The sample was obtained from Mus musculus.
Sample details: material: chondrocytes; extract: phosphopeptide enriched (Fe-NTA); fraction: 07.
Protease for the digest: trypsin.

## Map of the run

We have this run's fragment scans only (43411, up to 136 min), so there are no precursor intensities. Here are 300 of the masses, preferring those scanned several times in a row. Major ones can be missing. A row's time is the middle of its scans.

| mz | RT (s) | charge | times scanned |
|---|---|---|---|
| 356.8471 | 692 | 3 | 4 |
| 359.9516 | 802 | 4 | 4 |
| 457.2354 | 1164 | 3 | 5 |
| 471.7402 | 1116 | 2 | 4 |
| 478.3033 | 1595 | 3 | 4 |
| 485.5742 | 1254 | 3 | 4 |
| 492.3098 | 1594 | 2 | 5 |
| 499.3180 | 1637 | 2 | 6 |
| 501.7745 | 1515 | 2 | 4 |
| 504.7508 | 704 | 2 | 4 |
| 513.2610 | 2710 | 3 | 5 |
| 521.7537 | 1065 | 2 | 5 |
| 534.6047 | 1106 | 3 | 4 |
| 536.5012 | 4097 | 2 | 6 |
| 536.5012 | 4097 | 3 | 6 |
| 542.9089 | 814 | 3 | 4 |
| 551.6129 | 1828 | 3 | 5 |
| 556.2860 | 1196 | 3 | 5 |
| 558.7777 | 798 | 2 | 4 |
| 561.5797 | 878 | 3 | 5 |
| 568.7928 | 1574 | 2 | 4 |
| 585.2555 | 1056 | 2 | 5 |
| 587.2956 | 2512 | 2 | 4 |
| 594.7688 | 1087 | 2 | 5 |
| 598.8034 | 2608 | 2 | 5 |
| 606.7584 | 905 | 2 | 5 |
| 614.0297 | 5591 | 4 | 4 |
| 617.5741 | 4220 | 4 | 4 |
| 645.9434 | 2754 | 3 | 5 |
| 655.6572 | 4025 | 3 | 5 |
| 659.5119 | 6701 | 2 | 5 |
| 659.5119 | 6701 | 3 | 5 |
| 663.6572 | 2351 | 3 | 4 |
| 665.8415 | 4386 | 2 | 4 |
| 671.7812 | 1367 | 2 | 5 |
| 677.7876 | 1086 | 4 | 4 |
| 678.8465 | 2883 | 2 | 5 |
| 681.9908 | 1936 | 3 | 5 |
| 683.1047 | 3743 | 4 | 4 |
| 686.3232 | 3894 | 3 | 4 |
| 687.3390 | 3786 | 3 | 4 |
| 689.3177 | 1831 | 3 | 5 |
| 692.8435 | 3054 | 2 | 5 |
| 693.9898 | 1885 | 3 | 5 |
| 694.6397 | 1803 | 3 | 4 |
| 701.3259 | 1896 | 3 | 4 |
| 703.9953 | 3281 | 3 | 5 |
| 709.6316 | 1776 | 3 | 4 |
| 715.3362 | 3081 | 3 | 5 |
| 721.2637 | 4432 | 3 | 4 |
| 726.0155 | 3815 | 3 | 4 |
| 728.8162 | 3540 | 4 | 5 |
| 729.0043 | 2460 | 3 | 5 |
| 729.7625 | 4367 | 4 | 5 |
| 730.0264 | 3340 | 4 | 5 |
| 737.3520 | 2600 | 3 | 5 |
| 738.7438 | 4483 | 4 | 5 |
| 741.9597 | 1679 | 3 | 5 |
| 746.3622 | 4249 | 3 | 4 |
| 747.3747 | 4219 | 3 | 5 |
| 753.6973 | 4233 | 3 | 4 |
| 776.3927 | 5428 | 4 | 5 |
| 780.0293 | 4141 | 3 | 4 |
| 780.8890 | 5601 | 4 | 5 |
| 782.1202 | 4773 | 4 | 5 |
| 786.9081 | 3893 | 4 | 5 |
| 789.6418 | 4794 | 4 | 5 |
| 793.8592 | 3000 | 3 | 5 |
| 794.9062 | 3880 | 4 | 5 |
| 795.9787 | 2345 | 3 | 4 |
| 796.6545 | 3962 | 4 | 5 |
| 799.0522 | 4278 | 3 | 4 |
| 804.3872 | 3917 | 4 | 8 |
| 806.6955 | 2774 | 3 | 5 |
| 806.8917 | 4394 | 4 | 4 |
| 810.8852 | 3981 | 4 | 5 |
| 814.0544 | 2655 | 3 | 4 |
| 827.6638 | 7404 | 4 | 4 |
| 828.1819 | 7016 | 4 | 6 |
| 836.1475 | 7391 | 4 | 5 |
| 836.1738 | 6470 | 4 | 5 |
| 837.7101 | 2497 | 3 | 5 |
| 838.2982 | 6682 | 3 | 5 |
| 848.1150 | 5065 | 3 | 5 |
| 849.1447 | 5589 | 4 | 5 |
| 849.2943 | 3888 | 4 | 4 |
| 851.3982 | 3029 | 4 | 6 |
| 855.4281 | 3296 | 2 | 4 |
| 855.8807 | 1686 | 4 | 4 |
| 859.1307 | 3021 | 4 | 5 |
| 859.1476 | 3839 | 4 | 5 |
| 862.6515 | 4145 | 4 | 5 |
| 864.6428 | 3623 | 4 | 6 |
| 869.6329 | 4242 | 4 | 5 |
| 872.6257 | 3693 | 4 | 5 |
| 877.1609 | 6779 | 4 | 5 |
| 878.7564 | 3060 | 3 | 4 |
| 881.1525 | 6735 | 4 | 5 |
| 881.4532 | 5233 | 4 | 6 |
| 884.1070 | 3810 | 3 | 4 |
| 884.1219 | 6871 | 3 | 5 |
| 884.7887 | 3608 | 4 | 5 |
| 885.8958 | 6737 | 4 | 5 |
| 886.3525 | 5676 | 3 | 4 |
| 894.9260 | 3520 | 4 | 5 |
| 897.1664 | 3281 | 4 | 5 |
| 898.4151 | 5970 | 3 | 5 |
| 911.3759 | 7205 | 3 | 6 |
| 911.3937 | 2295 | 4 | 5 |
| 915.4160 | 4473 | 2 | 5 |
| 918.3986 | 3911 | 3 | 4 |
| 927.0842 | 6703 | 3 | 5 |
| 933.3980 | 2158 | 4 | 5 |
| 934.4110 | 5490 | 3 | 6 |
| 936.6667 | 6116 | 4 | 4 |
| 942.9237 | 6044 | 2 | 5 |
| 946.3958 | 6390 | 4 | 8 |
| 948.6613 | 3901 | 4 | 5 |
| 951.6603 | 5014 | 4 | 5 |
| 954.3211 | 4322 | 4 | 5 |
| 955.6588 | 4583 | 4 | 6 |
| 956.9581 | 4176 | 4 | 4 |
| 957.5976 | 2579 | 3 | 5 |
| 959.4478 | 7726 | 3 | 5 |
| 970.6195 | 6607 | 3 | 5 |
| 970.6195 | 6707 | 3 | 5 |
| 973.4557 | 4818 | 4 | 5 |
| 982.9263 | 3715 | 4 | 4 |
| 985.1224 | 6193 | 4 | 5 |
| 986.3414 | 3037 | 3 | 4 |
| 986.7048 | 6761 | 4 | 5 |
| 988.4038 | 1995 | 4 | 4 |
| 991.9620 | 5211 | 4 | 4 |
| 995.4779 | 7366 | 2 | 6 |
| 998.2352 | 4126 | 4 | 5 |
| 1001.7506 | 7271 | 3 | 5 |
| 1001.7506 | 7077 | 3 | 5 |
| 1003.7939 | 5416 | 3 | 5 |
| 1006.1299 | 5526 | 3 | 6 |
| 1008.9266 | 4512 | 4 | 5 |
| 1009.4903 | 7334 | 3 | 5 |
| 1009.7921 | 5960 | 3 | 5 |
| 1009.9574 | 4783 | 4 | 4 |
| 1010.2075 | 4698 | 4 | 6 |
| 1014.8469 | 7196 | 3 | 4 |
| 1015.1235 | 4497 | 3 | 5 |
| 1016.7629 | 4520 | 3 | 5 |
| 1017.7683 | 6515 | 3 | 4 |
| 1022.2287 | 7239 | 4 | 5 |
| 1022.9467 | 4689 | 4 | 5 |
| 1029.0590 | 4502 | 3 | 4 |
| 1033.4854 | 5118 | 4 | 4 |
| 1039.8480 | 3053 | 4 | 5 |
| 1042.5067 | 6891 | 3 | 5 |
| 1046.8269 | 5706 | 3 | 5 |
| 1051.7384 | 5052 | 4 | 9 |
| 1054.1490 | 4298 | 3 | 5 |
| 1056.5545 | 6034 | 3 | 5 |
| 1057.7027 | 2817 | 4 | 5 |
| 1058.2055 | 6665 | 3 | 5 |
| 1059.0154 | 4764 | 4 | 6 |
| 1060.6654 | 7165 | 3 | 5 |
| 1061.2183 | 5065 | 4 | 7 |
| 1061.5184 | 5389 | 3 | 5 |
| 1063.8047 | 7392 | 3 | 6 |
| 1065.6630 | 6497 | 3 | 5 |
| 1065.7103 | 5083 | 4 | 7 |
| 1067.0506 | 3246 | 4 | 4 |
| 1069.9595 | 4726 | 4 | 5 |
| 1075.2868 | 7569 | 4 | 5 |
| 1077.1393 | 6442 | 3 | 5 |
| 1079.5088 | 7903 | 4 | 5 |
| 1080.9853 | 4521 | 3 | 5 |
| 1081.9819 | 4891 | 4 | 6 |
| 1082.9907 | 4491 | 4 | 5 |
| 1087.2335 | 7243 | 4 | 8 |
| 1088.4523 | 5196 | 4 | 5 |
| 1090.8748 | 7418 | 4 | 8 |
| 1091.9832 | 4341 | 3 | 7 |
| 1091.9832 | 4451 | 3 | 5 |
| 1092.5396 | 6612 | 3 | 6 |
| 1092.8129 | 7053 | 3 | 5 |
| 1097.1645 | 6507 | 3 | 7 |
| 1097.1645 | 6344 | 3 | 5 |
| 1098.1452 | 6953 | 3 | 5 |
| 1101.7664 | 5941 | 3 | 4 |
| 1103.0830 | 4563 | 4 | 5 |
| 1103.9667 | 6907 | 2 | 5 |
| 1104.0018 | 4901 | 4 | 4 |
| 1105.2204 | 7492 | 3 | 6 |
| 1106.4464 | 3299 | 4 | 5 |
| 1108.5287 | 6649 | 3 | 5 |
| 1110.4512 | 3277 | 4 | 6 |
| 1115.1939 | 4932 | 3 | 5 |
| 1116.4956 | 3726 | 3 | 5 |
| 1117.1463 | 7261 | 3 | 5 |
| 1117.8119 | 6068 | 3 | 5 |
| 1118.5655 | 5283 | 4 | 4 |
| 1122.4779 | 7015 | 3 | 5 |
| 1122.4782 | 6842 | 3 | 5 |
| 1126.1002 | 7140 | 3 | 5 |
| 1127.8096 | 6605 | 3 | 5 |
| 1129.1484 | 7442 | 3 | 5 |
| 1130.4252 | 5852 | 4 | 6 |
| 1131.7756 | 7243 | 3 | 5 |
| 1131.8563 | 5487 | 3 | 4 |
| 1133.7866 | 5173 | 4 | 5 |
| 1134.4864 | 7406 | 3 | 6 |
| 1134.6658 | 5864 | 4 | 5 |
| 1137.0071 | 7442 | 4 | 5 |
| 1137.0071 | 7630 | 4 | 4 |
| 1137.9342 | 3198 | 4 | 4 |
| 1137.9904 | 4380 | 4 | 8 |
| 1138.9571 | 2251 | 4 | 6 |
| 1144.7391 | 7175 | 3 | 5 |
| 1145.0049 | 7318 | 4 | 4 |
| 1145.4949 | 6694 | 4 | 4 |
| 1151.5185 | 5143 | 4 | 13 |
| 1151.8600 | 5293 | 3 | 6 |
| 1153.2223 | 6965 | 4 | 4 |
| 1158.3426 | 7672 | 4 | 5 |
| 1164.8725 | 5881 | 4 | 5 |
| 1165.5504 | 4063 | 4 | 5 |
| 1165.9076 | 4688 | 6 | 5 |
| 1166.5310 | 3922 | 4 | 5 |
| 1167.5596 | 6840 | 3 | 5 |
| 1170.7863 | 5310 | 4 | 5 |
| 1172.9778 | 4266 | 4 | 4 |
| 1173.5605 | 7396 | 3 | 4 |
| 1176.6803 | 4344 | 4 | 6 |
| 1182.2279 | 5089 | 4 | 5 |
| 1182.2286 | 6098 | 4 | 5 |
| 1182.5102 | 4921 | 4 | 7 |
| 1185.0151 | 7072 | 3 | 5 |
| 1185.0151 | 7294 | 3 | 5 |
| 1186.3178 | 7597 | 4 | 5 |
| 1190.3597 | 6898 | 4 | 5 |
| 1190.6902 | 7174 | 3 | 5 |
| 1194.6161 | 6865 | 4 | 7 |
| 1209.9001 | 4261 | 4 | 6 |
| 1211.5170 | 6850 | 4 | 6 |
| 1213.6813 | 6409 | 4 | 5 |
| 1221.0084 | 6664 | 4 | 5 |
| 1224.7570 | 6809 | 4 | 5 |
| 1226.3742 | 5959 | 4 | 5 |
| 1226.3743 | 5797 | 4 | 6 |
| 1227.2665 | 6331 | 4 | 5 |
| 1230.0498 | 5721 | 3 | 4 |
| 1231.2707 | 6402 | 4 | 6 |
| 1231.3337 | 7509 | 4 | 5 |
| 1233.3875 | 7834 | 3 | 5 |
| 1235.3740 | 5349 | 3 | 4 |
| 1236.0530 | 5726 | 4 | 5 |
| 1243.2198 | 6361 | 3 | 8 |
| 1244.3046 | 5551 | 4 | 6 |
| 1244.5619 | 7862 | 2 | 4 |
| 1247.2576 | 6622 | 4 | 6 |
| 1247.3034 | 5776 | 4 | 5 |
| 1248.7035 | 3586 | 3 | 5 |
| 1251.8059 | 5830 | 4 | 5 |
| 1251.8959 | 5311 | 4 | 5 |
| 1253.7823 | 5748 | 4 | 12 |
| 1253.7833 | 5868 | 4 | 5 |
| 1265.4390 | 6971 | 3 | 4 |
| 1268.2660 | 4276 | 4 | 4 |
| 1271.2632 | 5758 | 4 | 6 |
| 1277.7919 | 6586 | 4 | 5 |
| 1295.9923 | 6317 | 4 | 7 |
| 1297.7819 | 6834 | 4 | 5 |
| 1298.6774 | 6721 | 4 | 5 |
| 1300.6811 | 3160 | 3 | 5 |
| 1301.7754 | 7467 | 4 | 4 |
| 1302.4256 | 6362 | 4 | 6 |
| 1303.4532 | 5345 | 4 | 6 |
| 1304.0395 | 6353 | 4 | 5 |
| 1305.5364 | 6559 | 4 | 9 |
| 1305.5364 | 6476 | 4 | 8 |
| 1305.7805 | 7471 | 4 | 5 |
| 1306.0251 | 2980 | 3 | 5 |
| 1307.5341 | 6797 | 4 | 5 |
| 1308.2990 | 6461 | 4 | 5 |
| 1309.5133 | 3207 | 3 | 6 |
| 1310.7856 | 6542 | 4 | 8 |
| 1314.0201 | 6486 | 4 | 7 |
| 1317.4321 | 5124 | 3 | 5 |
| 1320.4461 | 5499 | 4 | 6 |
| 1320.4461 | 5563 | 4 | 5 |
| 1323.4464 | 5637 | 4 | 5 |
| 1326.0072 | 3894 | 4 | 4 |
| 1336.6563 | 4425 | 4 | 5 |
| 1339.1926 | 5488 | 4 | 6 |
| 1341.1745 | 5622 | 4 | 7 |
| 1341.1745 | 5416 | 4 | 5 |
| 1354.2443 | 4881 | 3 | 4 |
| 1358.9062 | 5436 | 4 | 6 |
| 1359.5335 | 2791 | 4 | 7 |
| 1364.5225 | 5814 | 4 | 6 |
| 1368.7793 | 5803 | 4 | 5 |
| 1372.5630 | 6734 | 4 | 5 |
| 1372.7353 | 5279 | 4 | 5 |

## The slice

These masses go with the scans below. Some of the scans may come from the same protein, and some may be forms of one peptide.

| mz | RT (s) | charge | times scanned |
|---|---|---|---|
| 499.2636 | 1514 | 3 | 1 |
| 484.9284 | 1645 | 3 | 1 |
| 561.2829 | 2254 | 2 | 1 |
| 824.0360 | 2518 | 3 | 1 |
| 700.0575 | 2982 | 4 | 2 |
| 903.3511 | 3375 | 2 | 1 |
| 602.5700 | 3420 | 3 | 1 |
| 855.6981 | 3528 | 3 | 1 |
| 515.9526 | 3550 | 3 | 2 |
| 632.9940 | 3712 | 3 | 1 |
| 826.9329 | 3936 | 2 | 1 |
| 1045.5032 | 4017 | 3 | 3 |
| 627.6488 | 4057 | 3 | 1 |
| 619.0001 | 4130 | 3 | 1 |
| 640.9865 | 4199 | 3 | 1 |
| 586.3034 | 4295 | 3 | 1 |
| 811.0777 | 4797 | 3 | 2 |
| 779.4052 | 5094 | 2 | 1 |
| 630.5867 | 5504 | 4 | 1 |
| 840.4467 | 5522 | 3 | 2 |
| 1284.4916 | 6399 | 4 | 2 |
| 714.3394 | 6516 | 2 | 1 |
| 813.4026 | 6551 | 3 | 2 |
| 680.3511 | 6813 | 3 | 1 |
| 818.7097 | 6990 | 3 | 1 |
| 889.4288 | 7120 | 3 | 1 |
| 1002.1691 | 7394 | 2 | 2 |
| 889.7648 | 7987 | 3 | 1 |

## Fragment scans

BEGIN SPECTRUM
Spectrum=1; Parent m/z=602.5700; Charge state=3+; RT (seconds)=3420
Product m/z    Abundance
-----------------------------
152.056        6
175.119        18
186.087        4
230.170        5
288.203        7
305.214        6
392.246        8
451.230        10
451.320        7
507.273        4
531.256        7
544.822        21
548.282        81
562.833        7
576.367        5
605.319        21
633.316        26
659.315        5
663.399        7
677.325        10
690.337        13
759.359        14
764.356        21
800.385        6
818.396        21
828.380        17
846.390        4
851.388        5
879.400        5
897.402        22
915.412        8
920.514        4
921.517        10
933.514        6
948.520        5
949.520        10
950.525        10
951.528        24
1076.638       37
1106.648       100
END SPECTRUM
Leading candidate: (+304.21)-SDS(+79.97)GGS(+79.97)SSEPFER
Estimated probability: 90%
Close rivals: (+304.21)-SDS(+79.97)GGSS(+79.97)SEPFER (5%)
Same sequence; the site is what is uncertain.
Peak labels under the best match: {"y4": 548.282, "b4-H3PO4": 633.316, "y6": 764.356, "y1": 175.119, "b5-H3PO4": 690.337, "y3": 451.230, "y5": 677.325, "b1": 392.246, "y4-NH3": 531.256, "tag ion": 305.214, "y5-H2O": 659.315, "y7": 851.388, "b2": 507.273}

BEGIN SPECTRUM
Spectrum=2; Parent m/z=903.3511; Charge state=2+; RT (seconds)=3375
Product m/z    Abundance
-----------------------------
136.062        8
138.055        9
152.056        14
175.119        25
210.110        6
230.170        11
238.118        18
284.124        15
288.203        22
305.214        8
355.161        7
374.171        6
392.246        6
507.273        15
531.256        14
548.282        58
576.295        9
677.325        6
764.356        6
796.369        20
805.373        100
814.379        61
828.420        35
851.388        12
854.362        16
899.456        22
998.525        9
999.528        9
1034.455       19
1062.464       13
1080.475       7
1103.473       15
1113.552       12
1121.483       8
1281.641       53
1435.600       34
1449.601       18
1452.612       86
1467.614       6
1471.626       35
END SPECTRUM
Same neutral mass as scan 1, at another charge. Shared peaks include that scan's b1, b2, y1, y4, y5, y6 and y7.
Leading candidate: (+304.21)-SDS(+79.97)GGS(+79.97)SSEPFER
Estimated probability: 95%
Peak labels: {"y4": 548.282, "y1": 175.119, "y10-H3PO4": 1034.455, "precursor-H3PO4^2+": 854.362, "b2": 507.273, "y4-NH3": 531.256, "y7": 851.388, "b3-H3PO4": 576.295, "tag ion": 305.214, "y5": 677.325, "y6": 764.356, "y6-NH3^2+": 374.171, "b1": 392.246}

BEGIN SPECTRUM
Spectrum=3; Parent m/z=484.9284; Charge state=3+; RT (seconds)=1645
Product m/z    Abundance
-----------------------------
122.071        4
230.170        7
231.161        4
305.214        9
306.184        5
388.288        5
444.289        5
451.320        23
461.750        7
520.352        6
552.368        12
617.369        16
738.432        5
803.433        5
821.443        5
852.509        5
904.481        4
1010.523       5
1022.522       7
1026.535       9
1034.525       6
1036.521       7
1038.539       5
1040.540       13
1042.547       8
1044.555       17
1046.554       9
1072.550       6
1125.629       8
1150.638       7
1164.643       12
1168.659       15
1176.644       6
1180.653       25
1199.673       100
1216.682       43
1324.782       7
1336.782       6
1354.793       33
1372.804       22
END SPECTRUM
Leading candidate: (+304.21)-RSS(+79.97)GETK(+304.21)
Estimated probability: 70%
Close rivals: (+304.21)-RS(+79.97)SGETK(+304.21) (20%)
Same sequence; the site is what is uncertain.
Peak labels under the best match: {"y1": 451.320, "b3-H3PO4": 617.369, "y2": 552.368, "tag ion": 305.214, "a2": 520.352, "b5-H3PO4": 803.433, "y4": 738.432, "b6-H3PO4": 904.481, "b1^2+": 231.161}

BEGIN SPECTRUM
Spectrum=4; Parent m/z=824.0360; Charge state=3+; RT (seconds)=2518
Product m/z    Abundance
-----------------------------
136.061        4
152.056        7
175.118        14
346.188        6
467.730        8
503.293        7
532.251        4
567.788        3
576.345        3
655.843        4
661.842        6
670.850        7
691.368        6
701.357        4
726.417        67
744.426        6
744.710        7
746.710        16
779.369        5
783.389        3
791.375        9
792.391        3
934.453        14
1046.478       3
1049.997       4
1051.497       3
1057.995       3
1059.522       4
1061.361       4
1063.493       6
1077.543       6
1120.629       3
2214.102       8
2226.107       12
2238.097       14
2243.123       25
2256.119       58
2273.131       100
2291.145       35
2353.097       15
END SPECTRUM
Leading candidate: (+304.21)-RDDQDEVSS(+79.97)VRS(+79.97)EGGTIR
Estimated probability: 40%
Close rivals: (+304.21)-RDDQDEVS(+79.97)SVRS(+79.97)EGGTIR (35%); (+304.21)-RDDQDEVS(+79.97)S(+79.97)VRSEGGTIR (10%)
Same sequence; the site is what is uncertain.
Peak labels under the best match: {"y1": 175.118, "b5": 934.453, "precursor-H3PO4^3+": 791.375, "b5^2+": 467.730, "y5": 503.293, "b3": 691.368, "b6": 1063.493, "b3^2+": 346.188, "y7-H3PO4": 701.357, "b6^2+": 532.251, "b2": 576.345, "b6-NH3": 1046.478}

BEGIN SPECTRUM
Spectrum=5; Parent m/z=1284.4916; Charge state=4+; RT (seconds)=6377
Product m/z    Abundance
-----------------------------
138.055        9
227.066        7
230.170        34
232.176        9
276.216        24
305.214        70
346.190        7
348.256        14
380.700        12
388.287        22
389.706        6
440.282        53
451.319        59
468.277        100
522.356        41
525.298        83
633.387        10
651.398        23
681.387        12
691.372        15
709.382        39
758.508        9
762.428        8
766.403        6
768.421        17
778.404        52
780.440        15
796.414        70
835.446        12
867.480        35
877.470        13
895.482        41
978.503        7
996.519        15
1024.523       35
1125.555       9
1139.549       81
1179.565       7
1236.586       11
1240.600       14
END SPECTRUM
Leading candidate: not identified

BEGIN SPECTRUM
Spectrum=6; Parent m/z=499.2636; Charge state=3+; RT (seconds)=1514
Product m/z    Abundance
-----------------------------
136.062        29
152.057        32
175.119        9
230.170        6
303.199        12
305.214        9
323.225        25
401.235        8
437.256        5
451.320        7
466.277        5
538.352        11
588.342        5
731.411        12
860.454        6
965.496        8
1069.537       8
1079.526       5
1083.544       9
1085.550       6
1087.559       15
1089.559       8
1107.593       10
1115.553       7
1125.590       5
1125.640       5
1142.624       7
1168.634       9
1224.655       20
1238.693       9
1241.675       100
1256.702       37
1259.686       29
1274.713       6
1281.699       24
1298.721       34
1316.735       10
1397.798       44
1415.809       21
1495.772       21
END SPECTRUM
Leading candidate: (+304.21)-RSNS(+79.97)ESK(+304.21)
Estimated probability: 45%
Close rivals: (+304.21)-RS(+79.97)NSESK(+304.21) (40%); (+304.21)-RSNSES(+79.97)K(+304.21) (5%)
Same sequence; the site is what is uncertain.
Peak labels under the best match: {"precursor": 1495.772, "b4-H3PO4": 731.411, "y2": 538.352, "tag ion": 305.214, "y1": 451.320, "b5-H3PO4": 860.454}

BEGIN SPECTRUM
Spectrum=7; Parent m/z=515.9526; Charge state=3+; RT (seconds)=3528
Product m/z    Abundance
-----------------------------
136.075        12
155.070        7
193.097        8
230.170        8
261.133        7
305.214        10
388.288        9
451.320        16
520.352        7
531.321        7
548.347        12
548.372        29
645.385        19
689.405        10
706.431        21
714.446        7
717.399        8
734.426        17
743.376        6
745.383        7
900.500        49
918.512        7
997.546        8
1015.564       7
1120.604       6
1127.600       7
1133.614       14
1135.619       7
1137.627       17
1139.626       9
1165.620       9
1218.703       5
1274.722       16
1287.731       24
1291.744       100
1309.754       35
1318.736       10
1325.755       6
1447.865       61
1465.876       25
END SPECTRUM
Leading candidate: (+304.21)-RSWPS(+79.97)PK(+304.21)
Estimated probability: 98%
Peak labels: {"b5-H3PO4": 900.500, "y2": 548.372, "a3": 706.431, "b3": 734.426, "y1": 451.320, "b2": 548.347, "tag ion": 305.214, "b3-NH3": 717.399, "b6-H3PO4": 997.546, "a2": 520.352, "y4-H3PO4": 714.446, "b2-NH3": 531.321}

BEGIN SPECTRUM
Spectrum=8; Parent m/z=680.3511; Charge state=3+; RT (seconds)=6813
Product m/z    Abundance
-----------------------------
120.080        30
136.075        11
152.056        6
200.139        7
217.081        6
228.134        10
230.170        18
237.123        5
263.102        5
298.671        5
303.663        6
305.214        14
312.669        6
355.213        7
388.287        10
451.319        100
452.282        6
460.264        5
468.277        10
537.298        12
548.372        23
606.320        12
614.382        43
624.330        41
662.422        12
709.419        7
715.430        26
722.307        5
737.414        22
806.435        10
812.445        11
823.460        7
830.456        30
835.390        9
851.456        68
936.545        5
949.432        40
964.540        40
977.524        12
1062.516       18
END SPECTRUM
Leading candidate: (+304.21)-YS(+79.97)SLNLFDTYK(+304.21)
Estimated probability: 80%
Close rivals: (+304.21)-YSS(+79.97)LNLFDTYK(+304.21) (15%)
Same sequence; the site is what is uncertain.
Peak labels under the best match: {"y1": 451.319, "b5-H3PO4": 851.456, "y2": 614.382, "b3-H3PO4": 624.330, "b5": 949.432, "b6-H3PO4": 964.540, "y4": 830.456, "imm F": 120.080, "y3": 715.430, "b4-H3PO4": 737.414, "b6": 1062.516, "tag ion": 305.214, "y5": 977.524, "b2-H3PO4": 537.298, "y4-H2O": 812.445, "imm Y": 136.075, "int(LN)": 228.134, "b1": 468.277, "b4": 835.390, "int(LN-CO)": 200.139, "int(DT)": 217.081, "int(FD)": 263.102, "b3": 722.307}

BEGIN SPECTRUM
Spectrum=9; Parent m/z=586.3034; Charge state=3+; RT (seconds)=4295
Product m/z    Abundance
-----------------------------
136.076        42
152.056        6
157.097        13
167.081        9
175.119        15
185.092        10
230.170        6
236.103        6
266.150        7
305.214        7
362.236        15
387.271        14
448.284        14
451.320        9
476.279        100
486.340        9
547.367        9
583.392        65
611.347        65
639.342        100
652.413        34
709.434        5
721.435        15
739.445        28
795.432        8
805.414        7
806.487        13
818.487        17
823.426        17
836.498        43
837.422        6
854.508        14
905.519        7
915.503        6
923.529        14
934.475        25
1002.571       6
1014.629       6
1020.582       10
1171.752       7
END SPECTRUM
Leading candidate: (+304.21)-GNYPSPSS(+79.97)PVIVR
Estimated probability: 95%
Peak labels: {"b2": 476.279, "b3": 639.342, "y5": 583.392, "a3": 611.347, "y8-H3PO4": 836.498, "imm Y": 136.076, "y6-H3PO4": 652.413, "y7-H3PO4": 739.445, "y8": 934.475, "b5": 823.426, "y1": 175.119, "b1": 362.236, "a2": 448.284, "y3": 387.271, "y9-H3PO4": 923.529, "int(PS-CO)": 157.097, "y10-H3PO4": 1020.582, "int(PS)": 185.092, "int(PS-H2O)": 167.081, "y4": 486.340, "a5": 795.432, "tag ion": 305.214, "b5-H2O": 805.414, "y7": 837.422}

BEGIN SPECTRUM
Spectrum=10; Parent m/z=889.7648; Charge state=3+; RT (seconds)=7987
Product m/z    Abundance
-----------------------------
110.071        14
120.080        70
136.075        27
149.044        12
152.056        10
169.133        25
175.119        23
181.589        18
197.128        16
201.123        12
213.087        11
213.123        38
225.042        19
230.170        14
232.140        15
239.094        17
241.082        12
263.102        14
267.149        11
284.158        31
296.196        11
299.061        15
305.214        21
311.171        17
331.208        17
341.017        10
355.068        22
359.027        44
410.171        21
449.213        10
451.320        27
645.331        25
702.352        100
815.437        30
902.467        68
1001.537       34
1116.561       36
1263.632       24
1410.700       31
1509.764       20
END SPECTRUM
Leading candidate: (+42.01)-AVANSS(+79.97)PVNPVVFFDVSIGGQEVGR
Estimated probability: 80%
Close rivals: (+42.01)-AVANS(+79.97)SPVNPVVFFDVSIGGQEVGR (20%)
Same sequence; the site is what is uncertain.
Peak labels under the best match: {"y7": 702.352, "imm F": 120.080, "y9": 902.467, "b2": 213.123, "y11": 1116.561, "y10": 1001.537, "b3": 284.158, "y13": 1410.700, "y8": 815.437, "int(PV-CO)": 169.133, "y6": 645.331, "y12": 1263.632, "y1": 175.119, "int(FFD)": 410.171, "y14": 1509.764, "y3": 331.208, "int(PVN)": 311.171, "int(PV)": 197.128, "y2": 232.140, "int(FD)": 263.102, "int(SI)": 201.123, "int(PVV)": 296.196}

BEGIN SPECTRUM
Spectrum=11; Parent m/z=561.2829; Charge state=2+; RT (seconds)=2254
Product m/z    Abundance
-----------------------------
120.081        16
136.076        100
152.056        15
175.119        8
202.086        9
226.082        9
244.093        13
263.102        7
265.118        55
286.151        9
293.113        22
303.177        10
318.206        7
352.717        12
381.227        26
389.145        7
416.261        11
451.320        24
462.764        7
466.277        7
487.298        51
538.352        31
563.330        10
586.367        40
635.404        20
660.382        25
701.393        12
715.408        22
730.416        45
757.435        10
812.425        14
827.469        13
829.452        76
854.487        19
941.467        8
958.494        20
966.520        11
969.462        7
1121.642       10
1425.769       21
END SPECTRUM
Leading candidate: (+42.01)-SRPS(+79.97)RLQR
Estimated probability: 40%
Close rivals: (+42.01)-S(+79.97)RPSRLQR (20%)
Same sequence; the site is what is uncertain.
Peak labels under the best match: {"y3": 416.261, "y2": 303.177, "b2": 286.151, "y1": 175.119}

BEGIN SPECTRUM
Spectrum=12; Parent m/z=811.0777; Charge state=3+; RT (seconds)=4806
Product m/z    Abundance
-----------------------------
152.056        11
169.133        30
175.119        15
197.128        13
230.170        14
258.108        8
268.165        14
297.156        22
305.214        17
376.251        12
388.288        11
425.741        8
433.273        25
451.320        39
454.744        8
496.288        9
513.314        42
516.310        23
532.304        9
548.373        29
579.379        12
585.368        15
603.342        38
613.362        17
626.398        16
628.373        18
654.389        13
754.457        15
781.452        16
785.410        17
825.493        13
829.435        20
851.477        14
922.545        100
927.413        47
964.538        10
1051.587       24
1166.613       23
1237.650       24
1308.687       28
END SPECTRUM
Leading candidate: (+304.21)-QTS(+79.97)PEPVAADEPAQLPAAVR
Estimated probability: 65%
Close rivals: (+304.21)-QT(+79.97)SPEPVAADEPAQLPAAVR (30%)
Same sequence; the site is what is uncertain.
Peak labels under the best match: {"y9": 922.545, "b5": 927.413, "y5": 513.314, "b3-H3PO4": 603.342, "int(PV-CO)": 169.133, "y13": 1308.687, "b1": 433.273, "y10": 1051.587, "y12": 1237.650, "y11": 1166.613, "b2-H2O": 516.310, "int(PAQ)": 297.156, "b5-H3PO4": 829.435, "tag ion": 305.214, "y6": 626.398, "y1": 175.119, "y7": 754.457, "int(PVA)": 268.165, "int(PV)": 197.128, "y8": 825.493, "y5-NH3": 496.288, "int(AAD)": 258.108}

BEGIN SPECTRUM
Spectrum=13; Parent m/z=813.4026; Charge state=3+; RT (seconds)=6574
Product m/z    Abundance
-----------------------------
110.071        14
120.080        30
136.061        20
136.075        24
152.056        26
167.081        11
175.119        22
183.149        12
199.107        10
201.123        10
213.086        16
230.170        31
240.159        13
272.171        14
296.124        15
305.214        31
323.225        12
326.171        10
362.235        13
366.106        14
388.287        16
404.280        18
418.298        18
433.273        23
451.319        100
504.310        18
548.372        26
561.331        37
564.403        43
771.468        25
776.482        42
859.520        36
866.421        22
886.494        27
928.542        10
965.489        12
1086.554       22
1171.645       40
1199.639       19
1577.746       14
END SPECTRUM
Leading candidate: (+304.21)-GAAGPLDMS(+79.97)LPST(+79.97)PDIK(+304.21)
Estimated probability: 75%
Close rivals: (+304.21)-GAAGPLDMSLPS(+79.97)T(+79.97)PDIK(+304.21) (15%); (+304.21)-GAAGPLDMS(+79.97)LPS(+79.97)TPDIK(+304.21) (10%)
Same sequence; the site is what is uncertain.
Peak labels under the best match: {"y1": 451.319, "y2": 564.403, "y4": 776.482, "b4": 561.331, "y5-H3PO4": 859.520, "tag ion": 305.214, "b7": 886.494, "b6": 771.468, "b2": 433.273, "b9-H3PO4": 1086.554, "b10-H3PO4": 1199.639, "b3": 504.310, "int(PD)": 213.086, "int(PST(+79.97))": 366.106, "b1": 362.235, "int(PLD)": 326.171}

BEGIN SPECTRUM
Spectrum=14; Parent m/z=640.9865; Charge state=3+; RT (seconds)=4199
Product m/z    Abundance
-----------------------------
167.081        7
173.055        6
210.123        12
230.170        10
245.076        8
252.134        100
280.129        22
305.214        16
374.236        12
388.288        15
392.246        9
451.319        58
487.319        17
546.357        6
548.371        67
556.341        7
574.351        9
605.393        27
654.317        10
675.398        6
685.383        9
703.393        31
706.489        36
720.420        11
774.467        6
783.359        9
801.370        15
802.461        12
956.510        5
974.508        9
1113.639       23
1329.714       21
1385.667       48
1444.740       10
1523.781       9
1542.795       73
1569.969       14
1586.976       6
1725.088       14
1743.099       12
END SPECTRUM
Leading candidate: (+304.21)-S(+79.97)LSEVGDEDGPK(+304.21)
Estimated probability: 70%
Close rivals: (+304.21)-SLS(+79.97)EVGDEDGPK(+304.21) (25%)
Same sequence; the site is what is uncertain.
Peak labels under the best match: {"y2": 548.371, "y1": 451.319, "b4-H3PO4": 703.393, "y3": 605.393, "b2-H3PO4": 487.319, "tag ion": 305.214, "b4": 801.370, "b5-H3PO4": 802.461, "y4": 720.420, "b3-H2O": 654.317, "b7-H3PO4": 974.508, "b4-H2O": 783.359, "b3-H3PO4": 574.351}

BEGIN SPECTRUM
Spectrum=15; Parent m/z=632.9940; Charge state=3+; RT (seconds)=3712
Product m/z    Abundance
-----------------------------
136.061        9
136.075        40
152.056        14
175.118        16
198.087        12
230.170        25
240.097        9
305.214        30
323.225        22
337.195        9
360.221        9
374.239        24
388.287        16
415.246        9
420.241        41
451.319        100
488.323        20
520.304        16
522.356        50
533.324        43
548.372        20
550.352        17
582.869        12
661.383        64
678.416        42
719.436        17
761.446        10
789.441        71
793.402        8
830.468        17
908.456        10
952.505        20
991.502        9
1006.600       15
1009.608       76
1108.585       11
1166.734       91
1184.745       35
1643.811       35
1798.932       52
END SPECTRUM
Leading candidate: (+304.21)-DLQQYQS(+79.97)QAK(+304.21)
Estimated probability: 99%
Peak labels: {"y1": 451.319, "b4": 789.441, "b3": 661.383, "y2": 522.356, "b2": 533.324, "b1": 420.241, "imm Y": 136.075, "tag ion": 305.214, "b5": 952.505, "y4-H3PO4": 719.436, "a4": 761.446, "y4-H3PO4^2+": 360.221}

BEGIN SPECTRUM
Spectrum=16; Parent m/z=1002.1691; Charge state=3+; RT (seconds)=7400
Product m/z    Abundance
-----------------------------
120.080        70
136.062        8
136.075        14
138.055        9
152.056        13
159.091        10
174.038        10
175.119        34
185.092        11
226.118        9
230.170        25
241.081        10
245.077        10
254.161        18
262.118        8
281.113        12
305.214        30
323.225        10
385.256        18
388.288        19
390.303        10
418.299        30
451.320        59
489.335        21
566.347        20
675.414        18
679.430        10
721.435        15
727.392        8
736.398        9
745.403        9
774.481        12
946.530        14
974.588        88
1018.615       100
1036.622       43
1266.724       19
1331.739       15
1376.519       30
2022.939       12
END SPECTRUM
Leading candidate: (+304.21)-LAWVGDVFTTT(+79.97)PTDPRPLTS(+79.97)PLR
Estimated probability: 40%
Close rivals: (+304.21)-LAWVGDVFT(+79.97)TTPTDPRPLTS(+79.97)PLR (15%); (+304.21)-LAWVGDVFTT(+79.97)TPTDPRPLTS(+79.97)PLR (10%); (+304.21)-LAWVGDVFTTT(+79.97)PT(+79.97)DPRPLTSPLR (5%)
Same sequence; the site is what is uncertain.
Peak labels under the best match: {"y9-H3PO4": 1018.615, "imm F": 120.080, "y1": 175.119, "tag ion": 305.214, "b1": 418.299, "b2": 489.335, "b3": 675.414, "y3": 385.256, "y12-H3PO4": 1331.739, "b6": 946.530, "b4": 774.481, "imm W": 159.091, "a1": 390.303}

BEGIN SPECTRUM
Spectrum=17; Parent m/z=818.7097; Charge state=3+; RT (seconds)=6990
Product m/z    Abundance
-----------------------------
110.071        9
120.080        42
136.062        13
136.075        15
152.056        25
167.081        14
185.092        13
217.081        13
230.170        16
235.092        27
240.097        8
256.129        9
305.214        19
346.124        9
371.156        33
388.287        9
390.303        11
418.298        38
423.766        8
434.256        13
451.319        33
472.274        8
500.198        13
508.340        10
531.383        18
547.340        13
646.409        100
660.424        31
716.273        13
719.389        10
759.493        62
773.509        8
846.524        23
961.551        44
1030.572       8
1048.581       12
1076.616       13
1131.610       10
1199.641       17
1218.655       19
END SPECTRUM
Leading candidate: (+304.21)-LLDLSDSTSVASFPS(+79.97)ADETD
Estimated probability: 50%
Close rivals: (+304.21)-LLDLSDSTSVAS(+79.97)FPSADETD (15%); (+304.21)-LLDLSDSTS(+79.97)VASFPSADETD (15%); (+304.21)-LLDLSDST(+79.97)SVASFPSADETD (5%)
Same sequence; the site is what is uncertain.
Peak labels under the best match: {"b3": 646.409, "b4": 759.493, "b6": 961.551, "imm F": 120.080, "b1": 418.298, "y2": 235.092, "b5": 846.524, "tag ion": 305.214, "b9-H2O": 1218.655, "b2": 531.383, "y7-H3PO4": 716.273, "y2-H2O": 217.081, "b7": 1048.581, "a1": 390.303, "b8-H2O": 1131.610, "y3-H2O": 346.124, "b7-H2O": 1030.572}

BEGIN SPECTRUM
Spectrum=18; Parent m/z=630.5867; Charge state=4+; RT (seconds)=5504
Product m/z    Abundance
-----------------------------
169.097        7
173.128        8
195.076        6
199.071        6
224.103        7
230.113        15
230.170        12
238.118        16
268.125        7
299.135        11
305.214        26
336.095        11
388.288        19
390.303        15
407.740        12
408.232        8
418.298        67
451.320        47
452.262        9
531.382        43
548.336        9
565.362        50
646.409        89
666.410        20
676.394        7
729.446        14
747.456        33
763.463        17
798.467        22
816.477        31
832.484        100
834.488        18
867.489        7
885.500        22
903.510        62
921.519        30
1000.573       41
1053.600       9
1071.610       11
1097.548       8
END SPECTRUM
Leading candidate: (+304.21)-ILDTSSLTQSAPAS(+79.97)PTNK(+304.21)
Estimated probability: 99%
Peak labels: {"y5-H3PO4": 832.484, "b3": 646.409, "b1": 418.298, "b6-H2O": 903.510, "y2": 565.362, "y1": 451.320, "b2": 531.382, "y7-H3PO4": 1000.573, "b4": 747.456, "b5-H2O": 816.477, "b6": 921.519, "tag ion": 305.214, "y3": 666.410, "b5": 834.488, "y4": 763.463, "int(TQ)": 230.113, "a1": 390.303, "b4-H2O": 729.446, "y8-H3PO4": 1071.610, "int(PAS(+79.97))": 336.095, "y6-H3PO4^2+": 452.262, "y2-NH3": 548.336, "int(AP)": 169.097}

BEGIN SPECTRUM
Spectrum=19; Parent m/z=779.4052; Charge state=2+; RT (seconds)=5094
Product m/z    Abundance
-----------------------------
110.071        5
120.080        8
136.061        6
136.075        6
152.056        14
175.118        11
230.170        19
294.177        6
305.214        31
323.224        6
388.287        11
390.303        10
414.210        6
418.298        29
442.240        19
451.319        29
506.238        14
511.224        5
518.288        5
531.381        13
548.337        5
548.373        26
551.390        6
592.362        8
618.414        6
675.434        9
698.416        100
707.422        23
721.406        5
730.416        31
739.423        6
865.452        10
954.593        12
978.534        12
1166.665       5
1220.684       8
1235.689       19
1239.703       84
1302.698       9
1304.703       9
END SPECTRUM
Leading candidate: (+304.21)-LISGPLS(+79.97)PM(+15.99)SR
Estimated probability: 99%
Peak labels: {"tag ion": 305.214, "precursor-H3PO4^2+": 730.416, "b1": 418.298, "y4-CH4SO": 442.240, "y4": 506.238, "b2": 531.381, "b7-H3PO4": 954.593, "y1": 175.118, "a1": 390.303, "b4": 675.434, "b3": 618.414}

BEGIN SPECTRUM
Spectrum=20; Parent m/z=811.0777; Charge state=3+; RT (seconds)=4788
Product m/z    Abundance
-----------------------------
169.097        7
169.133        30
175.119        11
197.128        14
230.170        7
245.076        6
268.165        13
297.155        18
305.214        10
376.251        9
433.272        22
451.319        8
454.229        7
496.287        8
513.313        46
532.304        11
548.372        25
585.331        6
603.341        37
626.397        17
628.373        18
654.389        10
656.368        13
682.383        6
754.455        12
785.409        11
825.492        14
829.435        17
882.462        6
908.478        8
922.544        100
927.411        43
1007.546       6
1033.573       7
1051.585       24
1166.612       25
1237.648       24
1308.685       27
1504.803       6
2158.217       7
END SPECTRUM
Leading candidate: (+304.21)-QTS(+79.97)PEPVAADEPAQLPAAVR
Estimated probability: 80%
Close rivals: (+304.21)-QT(+79.97)SPEPVAADEPAQLPAAVR (15%)
Same sequence; the site is what is uncertain.
Peak labels under the best match: {"y9": 922.544, "y5": 513.313, "b5": 927.411, "b3-H3PO4": 603.341, "int(PV-CO)": 169.133, "y13": 1308.685, "y11": 1166.612, "y10": 1051.585, "y12": 1237.648, "b1": 433.272, "int(PAQ)": 297.155, "y6": 626.397, "b5-H3PO4": 829.435, "int(PV)": 197.128, "y8": 825.492, "int(PVA)": 268.165, "y7": 754.455, "y1": 175.119, "tag ion": 305.214, "y5-NH3": 496.287, "int(PVAAD)": 454.229, "int(PA)": 169.097, "y10-H2O": 1033.573, "int(DE)": 245.076, "y15": 1504.803}

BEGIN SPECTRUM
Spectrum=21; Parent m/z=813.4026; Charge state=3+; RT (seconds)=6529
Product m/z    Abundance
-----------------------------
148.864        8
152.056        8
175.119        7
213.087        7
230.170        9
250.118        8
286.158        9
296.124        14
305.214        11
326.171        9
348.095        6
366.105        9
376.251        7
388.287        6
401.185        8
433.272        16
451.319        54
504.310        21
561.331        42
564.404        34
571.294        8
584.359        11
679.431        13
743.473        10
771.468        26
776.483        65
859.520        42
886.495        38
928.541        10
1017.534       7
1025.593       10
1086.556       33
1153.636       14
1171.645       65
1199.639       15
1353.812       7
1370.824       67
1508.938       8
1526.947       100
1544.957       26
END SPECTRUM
Leading candidate: (+304.21)-GAAGPLDMS(+79.97)LPST(+79.97)PDIK(+304.21)
Estimated probability: 85%
Close rivals: (+304.21)-GAAGPLDMS(+79.97)LPS(+79.97)TPDIK(+304.21) (10%)
Same sequence; the site is what is uncertain.
Peak labels under the best match: {"y4": 776.483, "y1": 451.319, "y5-H3PO4": 859.520, "b4": 561.331, "b7": 886.495, "y2": 564.404, "b9-H3PO4": 1086.556, "b6": 771.468, "b3": 504.310, "b2": 433.272, "b10-H3PO4": 1199.639, "y3": 679.431, "tag ion": 305.214, "a6": 743.473, "int(PLD)": 326.171, "int(PST(+79.97))": 366.105, "y7^2+": 571.294, "b8": 1017.534, "int(PD)": 213.087, "int(PST(+79.97)-H2O)": 348.095}

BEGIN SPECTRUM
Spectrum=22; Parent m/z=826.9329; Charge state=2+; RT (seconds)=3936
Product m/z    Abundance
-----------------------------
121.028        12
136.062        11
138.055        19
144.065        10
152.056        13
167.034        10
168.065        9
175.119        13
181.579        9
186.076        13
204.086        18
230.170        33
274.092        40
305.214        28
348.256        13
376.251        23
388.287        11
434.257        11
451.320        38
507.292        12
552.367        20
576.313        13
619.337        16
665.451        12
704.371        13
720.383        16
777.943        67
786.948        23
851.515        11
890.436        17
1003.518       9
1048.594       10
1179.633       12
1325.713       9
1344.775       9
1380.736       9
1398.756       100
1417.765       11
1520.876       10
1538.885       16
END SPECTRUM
Leading candidate: (+304.21)-AMS(+79.97)QGEITK(+304.21)
Estimated probability: 99%
Peak labels: {"precursor-H3PO4^2+": 777.943, "y1": 451.320, "tag ion": 305.214, "b1": 376.251, "y2": 552.367, "b6-H3PO4": 890.436, "a1": 348.256, "b3-H3PO4": 576.313, "b4-H3PO4": 704.371, "y8-H3PO4": 1179.633, "b2": 507.292, "y3": 665.451, "y5": 851.515, "y7-H3PO4": 1048.594, "b7-H3PO4": 1003.518}

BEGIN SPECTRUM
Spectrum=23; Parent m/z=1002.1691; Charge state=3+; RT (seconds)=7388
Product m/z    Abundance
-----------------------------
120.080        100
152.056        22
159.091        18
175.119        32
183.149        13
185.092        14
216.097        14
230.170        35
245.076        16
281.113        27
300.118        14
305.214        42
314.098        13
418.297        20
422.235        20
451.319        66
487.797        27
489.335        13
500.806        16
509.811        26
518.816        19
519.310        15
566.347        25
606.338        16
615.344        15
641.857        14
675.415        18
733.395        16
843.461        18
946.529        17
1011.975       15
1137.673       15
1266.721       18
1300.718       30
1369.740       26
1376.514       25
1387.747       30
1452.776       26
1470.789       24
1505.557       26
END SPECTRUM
Leading candidate: (+304.21)-LAWVGDVFTTT(+79.97)PTDPRPLTS(+79.97)PLR
Estimated probability: 25%
Close rivals: (+304.21)-LAWVGDVFTTTPT(+79.97)DPRPLTS(+79.97)PLR (15%); (+304.21)-LAWVGDVFT(+79.97)TTPTDPRPLTS(+79.97)PLR (10%); (+304.21)-LAWVGDVFTT(+79.97)TPTDPRPLTS(+79.97)PLR (10%)
Same sequence; the site is what is uncertain.
Peak labels under the best match: {"imm F": 120.080, "tag ion": 305.214, "y1": 175.119, "y9-H3PO4^2+": 509.811, "b1": 418.297, "imm W": 159.091, "b3": 675.415, "b6": 946.529, "b2": 489.335}

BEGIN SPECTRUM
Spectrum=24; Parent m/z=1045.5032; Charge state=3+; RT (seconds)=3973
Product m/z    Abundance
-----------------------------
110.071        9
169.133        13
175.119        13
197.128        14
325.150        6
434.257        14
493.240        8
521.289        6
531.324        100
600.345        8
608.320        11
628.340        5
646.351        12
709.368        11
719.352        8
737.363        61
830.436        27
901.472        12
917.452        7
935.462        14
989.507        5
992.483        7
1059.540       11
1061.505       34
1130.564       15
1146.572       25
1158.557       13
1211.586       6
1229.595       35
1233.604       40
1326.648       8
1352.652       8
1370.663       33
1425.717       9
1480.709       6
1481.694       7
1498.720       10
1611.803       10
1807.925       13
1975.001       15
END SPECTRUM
Leading candidate: (+304.21)-ESSEPTGSPAPVIQHS(+79.97)SASAPSN(+0.98)GLSVR
Estimated probability: 90%
Peak labels: {"y5": 531.324, "b4": 737.363, "b10-H2O": 1229.595, "b8-H2O": 1061.505, "y8": 830.436, "y12": 1146.572, "int(PV)": 197.128, "b6": 935.462, "b1": 434.257, "y1": 175.119, "int(PV-CO)": 169.133, "b9-H2O": 1158.557, "y9": 901.472, "y6": 646.351, "y11": 1059.540, "b3": 608.320, "a4": 709.368, "imm H": 110.071, "b12-H2O": 1425.717, "y14-H3PO4": 1352.652, "b11-H2O": 1326.648, "b4-H2O": 719.352, "b7": 992.483, "b6-H2O": 917.452, "b2": 521.289, "y6-H2O": 628.340}

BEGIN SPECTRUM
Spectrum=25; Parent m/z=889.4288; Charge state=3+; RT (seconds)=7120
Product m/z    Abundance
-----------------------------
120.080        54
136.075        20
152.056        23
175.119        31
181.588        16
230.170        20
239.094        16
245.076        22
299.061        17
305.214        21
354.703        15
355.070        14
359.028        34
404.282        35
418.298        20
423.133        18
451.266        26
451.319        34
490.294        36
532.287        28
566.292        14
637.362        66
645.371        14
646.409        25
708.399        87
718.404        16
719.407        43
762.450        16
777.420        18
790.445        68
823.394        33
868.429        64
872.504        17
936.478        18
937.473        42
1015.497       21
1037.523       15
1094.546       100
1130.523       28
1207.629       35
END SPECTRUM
Leading candidate: (+304.21)-NAFAC(+57.02)FDEEAIGTIQEDYLR
Estimated probability: 99%
Peak labels: {"y9": 1094.546, "b4": 708.399, "b3": 637.362, "b5": 868.429, "imm F": 120.080, "b2": 490.294, "y10": 1207.629, "y6": 823.394, "y1": 175.119, "b7": 1130.523, "y3": 451.266, "int(DE)": 245.076, "tag ion": 305.214, "b6": 1015.497, "imm Y": 136.075, "y7": 936.478, "int(C(+57.02)FD)": 423.133, "y8": 1037.523, "y4": 566.292}

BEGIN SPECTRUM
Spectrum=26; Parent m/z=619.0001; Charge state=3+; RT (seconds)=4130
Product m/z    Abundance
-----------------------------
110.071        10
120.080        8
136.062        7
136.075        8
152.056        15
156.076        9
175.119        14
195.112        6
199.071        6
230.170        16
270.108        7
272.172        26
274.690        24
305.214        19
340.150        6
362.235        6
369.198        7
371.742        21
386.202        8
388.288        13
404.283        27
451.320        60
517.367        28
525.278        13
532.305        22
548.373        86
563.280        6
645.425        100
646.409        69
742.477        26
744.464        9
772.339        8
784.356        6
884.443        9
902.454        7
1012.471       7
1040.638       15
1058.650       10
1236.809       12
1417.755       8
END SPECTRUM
Leading candidate: (+304.21)-GTS(+79.97)PGSELPPPK(+304.21)
Estimated probability: 90%
Close rivals: (+304.21)-GT(+79.97)SPGSELPPPK(+304.21) (10%)
Same sequence; the site is what is uncertain.
Peak labels under the best match: {"y3": 645.425, "y2": 548.373, "y1": 451.320, "y4": 742.477, "y2^2+": 274.690, "b3-H3PO4": 532.305, "y4^2+": 371.742, "tag ion": 305.214, "b7-H3PO4": 902.454, "int(PP)": 195.112, "b5": 784.356, "b1": 362.235}

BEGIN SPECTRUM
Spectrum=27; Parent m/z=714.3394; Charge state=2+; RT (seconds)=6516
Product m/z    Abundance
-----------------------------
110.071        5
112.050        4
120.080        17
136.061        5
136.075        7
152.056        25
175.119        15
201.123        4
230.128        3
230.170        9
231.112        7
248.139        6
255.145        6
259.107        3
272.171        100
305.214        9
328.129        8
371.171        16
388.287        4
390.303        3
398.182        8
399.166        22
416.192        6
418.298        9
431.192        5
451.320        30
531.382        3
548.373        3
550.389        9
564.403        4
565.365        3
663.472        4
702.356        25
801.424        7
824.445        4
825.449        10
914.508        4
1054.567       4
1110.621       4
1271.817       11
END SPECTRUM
Leading candidate: no peptide assigned

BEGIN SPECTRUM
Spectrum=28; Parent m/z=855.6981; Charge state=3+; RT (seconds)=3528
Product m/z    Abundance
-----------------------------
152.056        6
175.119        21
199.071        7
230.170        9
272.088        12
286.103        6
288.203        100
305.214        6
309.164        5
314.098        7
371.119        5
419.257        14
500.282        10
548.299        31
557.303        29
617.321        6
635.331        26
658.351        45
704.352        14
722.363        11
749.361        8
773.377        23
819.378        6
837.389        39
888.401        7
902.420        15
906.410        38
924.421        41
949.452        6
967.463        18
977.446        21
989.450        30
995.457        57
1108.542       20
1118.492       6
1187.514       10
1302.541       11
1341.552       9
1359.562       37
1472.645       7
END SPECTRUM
Leading candidate: (+304.21)-NESSDSALGDS(+79.97)ESEDTGPDIR
Estimated probability: 99%
Peak labels: {"y2": 288.203, "b7": 995.457, "y6": 658.351, "b6": 924.421, "b5": 837.389, "b6-H2O": 906.410, "y13-H3PO4": 1359.562, "b2": 548.299, "y9": 989.450, "y5": 557.303, "b3": 635.331, "y7": 773.377, "b7-H2O": 977.446, "y1": 175.119, "b8": 1108.542, "a7": 967.463, "y8": 902.420, "b1": 419.257, "b4-H2O": 704.352, "b4": 722.363, "y12-H3PO4": 1302.541, "y4": 500.282, "y11-H3PO4": 1187.514, "y14-H3PO4": 1472.645, "tag ion": 305.214, "b3-H2O": 617.321, "b5-H2O": 819.378, "y10": 1118.492}

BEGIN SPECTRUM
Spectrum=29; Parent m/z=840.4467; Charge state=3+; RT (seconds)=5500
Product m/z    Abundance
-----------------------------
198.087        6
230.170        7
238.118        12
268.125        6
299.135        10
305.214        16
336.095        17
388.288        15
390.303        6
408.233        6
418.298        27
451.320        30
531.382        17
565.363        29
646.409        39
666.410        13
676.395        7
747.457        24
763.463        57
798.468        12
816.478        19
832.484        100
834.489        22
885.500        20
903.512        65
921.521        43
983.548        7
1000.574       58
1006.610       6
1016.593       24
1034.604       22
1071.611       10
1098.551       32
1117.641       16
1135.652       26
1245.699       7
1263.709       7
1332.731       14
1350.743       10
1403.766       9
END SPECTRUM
The same neutral mass as scan 18, at another charge and at about the same time. The peaks in common include that scan's b3, b4, b5, b6, y1, y2, y3 and y4.
Leading candidate: (+304.21)-ILDTSSLTQSAPAS(+79.97)PTNK(+304.21)
Estimated probability: 99%
Peak labels: {"y5-H3PO4": 832.484, "b6-H2O": 903.512, "y7-H3PO4": 1000.574, "y4": 763.463, "b6": 921.521, "b3": 646.409, "y7": 1098.551, "y1": 451.320, "y2": 565.363, "b1": 418.298, "b8": 1135.652, "b7-H2O": 1016.593, "b4": 747.457, "b5": 834.489, "b7": 1034.604, "b5-H2O": 816.478, "b2": 531.382, "int(PAS(+79.97))": 336.095, "b8-H2O": 1117.641, "tag ion": 305.214, "b10-H2O": 1332.731, "y3": 666.410, "b10": 1350.743, "y8-H3PO4": 1071.611, "b11-H2O": 1403.766, "b9": 1263.709, "b9-H2O": 1245.699, "a7": 1006.610, "a1": 390.303}

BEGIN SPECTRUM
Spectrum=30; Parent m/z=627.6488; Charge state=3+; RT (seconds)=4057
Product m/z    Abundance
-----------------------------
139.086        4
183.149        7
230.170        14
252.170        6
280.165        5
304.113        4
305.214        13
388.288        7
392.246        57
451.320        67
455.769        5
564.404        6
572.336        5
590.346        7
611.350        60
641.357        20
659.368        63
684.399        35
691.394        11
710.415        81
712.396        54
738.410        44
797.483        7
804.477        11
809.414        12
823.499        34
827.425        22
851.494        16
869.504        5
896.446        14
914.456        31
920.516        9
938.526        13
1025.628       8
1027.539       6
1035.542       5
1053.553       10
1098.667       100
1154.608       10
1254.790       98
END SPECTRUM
Leading candidate: (+304.21)-SPTS(+79.97)PLSDTC(+57.02)K(+304.21)
Estimated probability: 98%
Peak labels: {"y1": 451.320, "b4-H3PO4": 659.368, "y2": 611.350, "b1": 392.246, "y3": 712.396, "y5": 914.456, "y4": 827.425, "y5-H2O": 896.446, "tag ion": 305.214, "y4-H2O": 809.414, "b3": 590.346, "y6": 1027.539, "b3-H2O": 572.336, "b6-H3PO4": 869.504, "int(SDT)": 304.113}

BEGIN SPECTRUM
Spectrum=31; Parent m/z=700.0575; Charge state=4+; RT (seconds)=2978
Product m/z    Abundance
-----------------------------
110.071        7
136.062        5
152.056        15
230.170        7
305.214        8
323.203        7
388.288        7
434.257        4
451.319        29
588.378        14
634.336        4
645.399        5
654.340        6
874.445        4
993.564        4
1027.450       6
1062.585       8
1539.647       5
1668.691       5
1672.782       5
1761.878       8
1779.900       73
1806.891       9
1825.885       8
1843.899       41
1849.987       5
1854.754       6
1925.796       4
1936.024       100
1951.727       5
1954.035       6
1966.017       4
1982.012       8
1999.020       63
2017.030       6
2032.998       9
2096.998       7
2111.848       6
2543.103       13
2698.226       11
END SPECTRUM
Leading candidate: (+304.21)-FSDEEDGRDS(+79.97)DEEGAEGHK(+304.21)
Estimated probability: 99%
Peak labels: {"y1": 451.319, "y2": 588.378, "tag ion": 305.214, "imm H": 110.071, "y3^2+": 323.203, "b3": 654.340, "b14-H3PO4": 1854.754, "b6": 1027.450, "b17-H3PO4": 2111.848, "b12-H3PO4": 1668.691, "b11-H3PO4": 1539.647, "y3": 645.399, "y13-H3PO4": 1672.782, "b15-H3PO4": 1925.796}

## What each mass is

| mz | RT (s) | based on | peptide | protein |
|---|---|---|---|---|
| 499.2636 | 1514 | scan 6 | (+304.21)-RSNS(+79.97)ESK(+304.21) (site uncertain) | Larp1b |
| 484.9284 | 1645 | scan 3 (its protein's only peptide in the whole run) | (+304.21)-RSS(+79.97)GETK(+304.21) (site uncertain) | Pold3 (rests on one peptide) |
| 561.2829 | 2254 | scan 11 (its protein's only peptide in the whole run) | (+42.01)-SRPS(+79.97)RLQR (only a guess) | Sdhaf1, if the peptide is right (rests on one peptide) |
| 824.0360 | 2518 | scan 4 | (+304.21)-RDDQDEVSS(+79.97)VRS(+79.97)EGGTIR (site uncertain) | Larp1b |
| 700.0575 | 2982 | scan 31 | (+304.21)-FSDEEDGRDS(+79.97)DEEGAEGHK(+304.21) | Prrc2a |
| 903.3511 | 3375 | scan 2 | (+304.21)-SDS(+79.97)GGS(+79.97)SSEPFER | Prrc2a |
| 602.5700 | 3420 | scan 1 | (+304.21)-SDS(+79.97)GGS(+79.97)SSEPFER (site uncertain) | Prrc2a |
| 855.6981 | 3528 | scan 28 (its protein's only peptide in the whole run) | (+304.21)-NESSDSALGDS(+79.97)ESEDTGPDIR | Fnip1 (rests on one peptide) |
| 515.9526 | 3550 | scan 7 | (+304.21)-RSWPS(+79.97)PK(+304.21) | Prrc2a |
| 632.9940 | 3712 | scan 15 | (+304.21)-DLQQYQS(+79.97)QAK(+304.21) | Sec22b |
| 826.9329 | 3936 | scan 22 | (+304.21)-AMS(+79.97)QGEITK(+304.21) | Myo9a |
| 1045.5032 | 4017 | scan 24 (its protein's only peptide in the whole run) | (+304.21)-ESSEPTGSPAPVIQHS(+79.97)SASAPSN(+0.98)GLSVR | Atf7 (rests on one peptide) |
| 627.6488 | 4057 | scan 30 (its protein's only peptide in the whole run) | (+304.21)-SPTS(+79.97)PLSDTC(+57.02)K(+304.21) | Aff3 (rests on one peptide) |
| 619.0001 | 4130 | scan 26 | (+304.21)-GTS(+79.97)PGSELPPPK(+304.21) (site uncertain) | Prrc2a |
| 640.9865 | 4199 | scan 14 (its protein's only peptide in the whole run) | (+304.21)-S(+79.97)LSEVGDEDGPK(+304.21) (site uncertain) | Brpf3 (rests on one peptide) |
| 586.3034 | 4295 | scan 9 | (+304.21)-GNYPSPSS(+79.97)PVIVR | Myo9a |
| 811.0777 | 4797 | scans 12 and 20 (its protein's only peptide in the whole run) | (+304.21)-QTS(+79.97)PEPVAADEPAQLPAAVR (site uncertain) | Xpa (rests on one peptide) |
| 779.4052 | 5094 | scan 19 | (+304.21)-LISGPLS(+79.97)PM(+15.99)SR | Prrc2a |
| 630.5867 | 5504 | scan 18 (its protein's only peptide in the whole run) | (+304.21)-ILDTSSLTQSAPAS(+79.97)PTNK(+304.21) | Rptor (rests on one peptide) |
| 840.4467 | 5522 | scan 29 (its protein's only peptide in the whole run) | (+304.21)-ILDTSSLTQSAPAS(+79.97)PTNK(+304.21) | Rptor (rests on one peptide) |
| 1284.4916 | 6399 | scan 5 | unassigned | - |
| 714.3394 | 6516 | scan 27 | unassigned | - |
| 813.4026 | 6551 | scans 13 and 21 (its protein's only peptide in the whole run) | (+304.21)-GAAGPLDMS(+79.97)LPST(+79.97)PDIK(+304.21) (site uncertain) | Atf7 (rests on one peptide) |
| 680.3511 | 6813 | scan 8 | (+304.21)-YS(+79.97)SLNLFDTYK(+304.21) (site uncertain) | Prrc2a |
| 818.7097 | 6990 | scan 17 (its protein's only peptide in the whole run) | (+304.21)-LLDLSDSTSVASFPS(+79.97)ADETD (site uncertain) | Rock1 (rests on one peptide) |
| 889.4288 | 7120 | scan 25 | (+304.21)-NAFAC(+57.02)FDEEAIGTIQEDYLR | a variant or close relative of Myl12b |
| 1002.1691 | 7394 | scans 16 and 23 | (+304.21)-LAWVGDVFTTT(+79.97)PTDPRPLTS(+79.97)PLR (only a guess) | Prrc2a, if the peptide is right |
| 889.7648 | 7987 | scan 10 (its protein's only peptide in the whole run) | (+42.01)-AVANSS(+79.97)PVNPVVFFDVSIGGQEVGR (site uncertain) | Ppih (rests on one peptide) |

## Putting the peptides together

- Scans 1, 2, 7, 8, 19, 26 and 31: 6 peptides of Protein PRRC2A (Prrc2a, Q7TSC1). These scans cover residues 17-27, 341-359, 376-387, 759-771, 1211-1221 and 1427-1433 of its 2158 residues. Scans 16 and 23 may belong here too.
- Scans 4 and 6: 2 peptides of La ribonucleoprotein 1B (Larp1b, F6U5V1). These scans cover residues 245-251 and 334-351 of its 541 residues.
- Scans 9 and 22: 2 peptides of Unconventional myosin-IXa (Myo9a, Q8C170). These scans cover residues 1734-1742 and 2289-2301 of its 2542 residues.
- Scans 13, 21 and 24: 2 peptides of Cyclic AMP-dependent transcription factor ATF-7 (Atf7, Q3TZR9). These scans cover residues 89-105 and 416-443 of its 483 residues.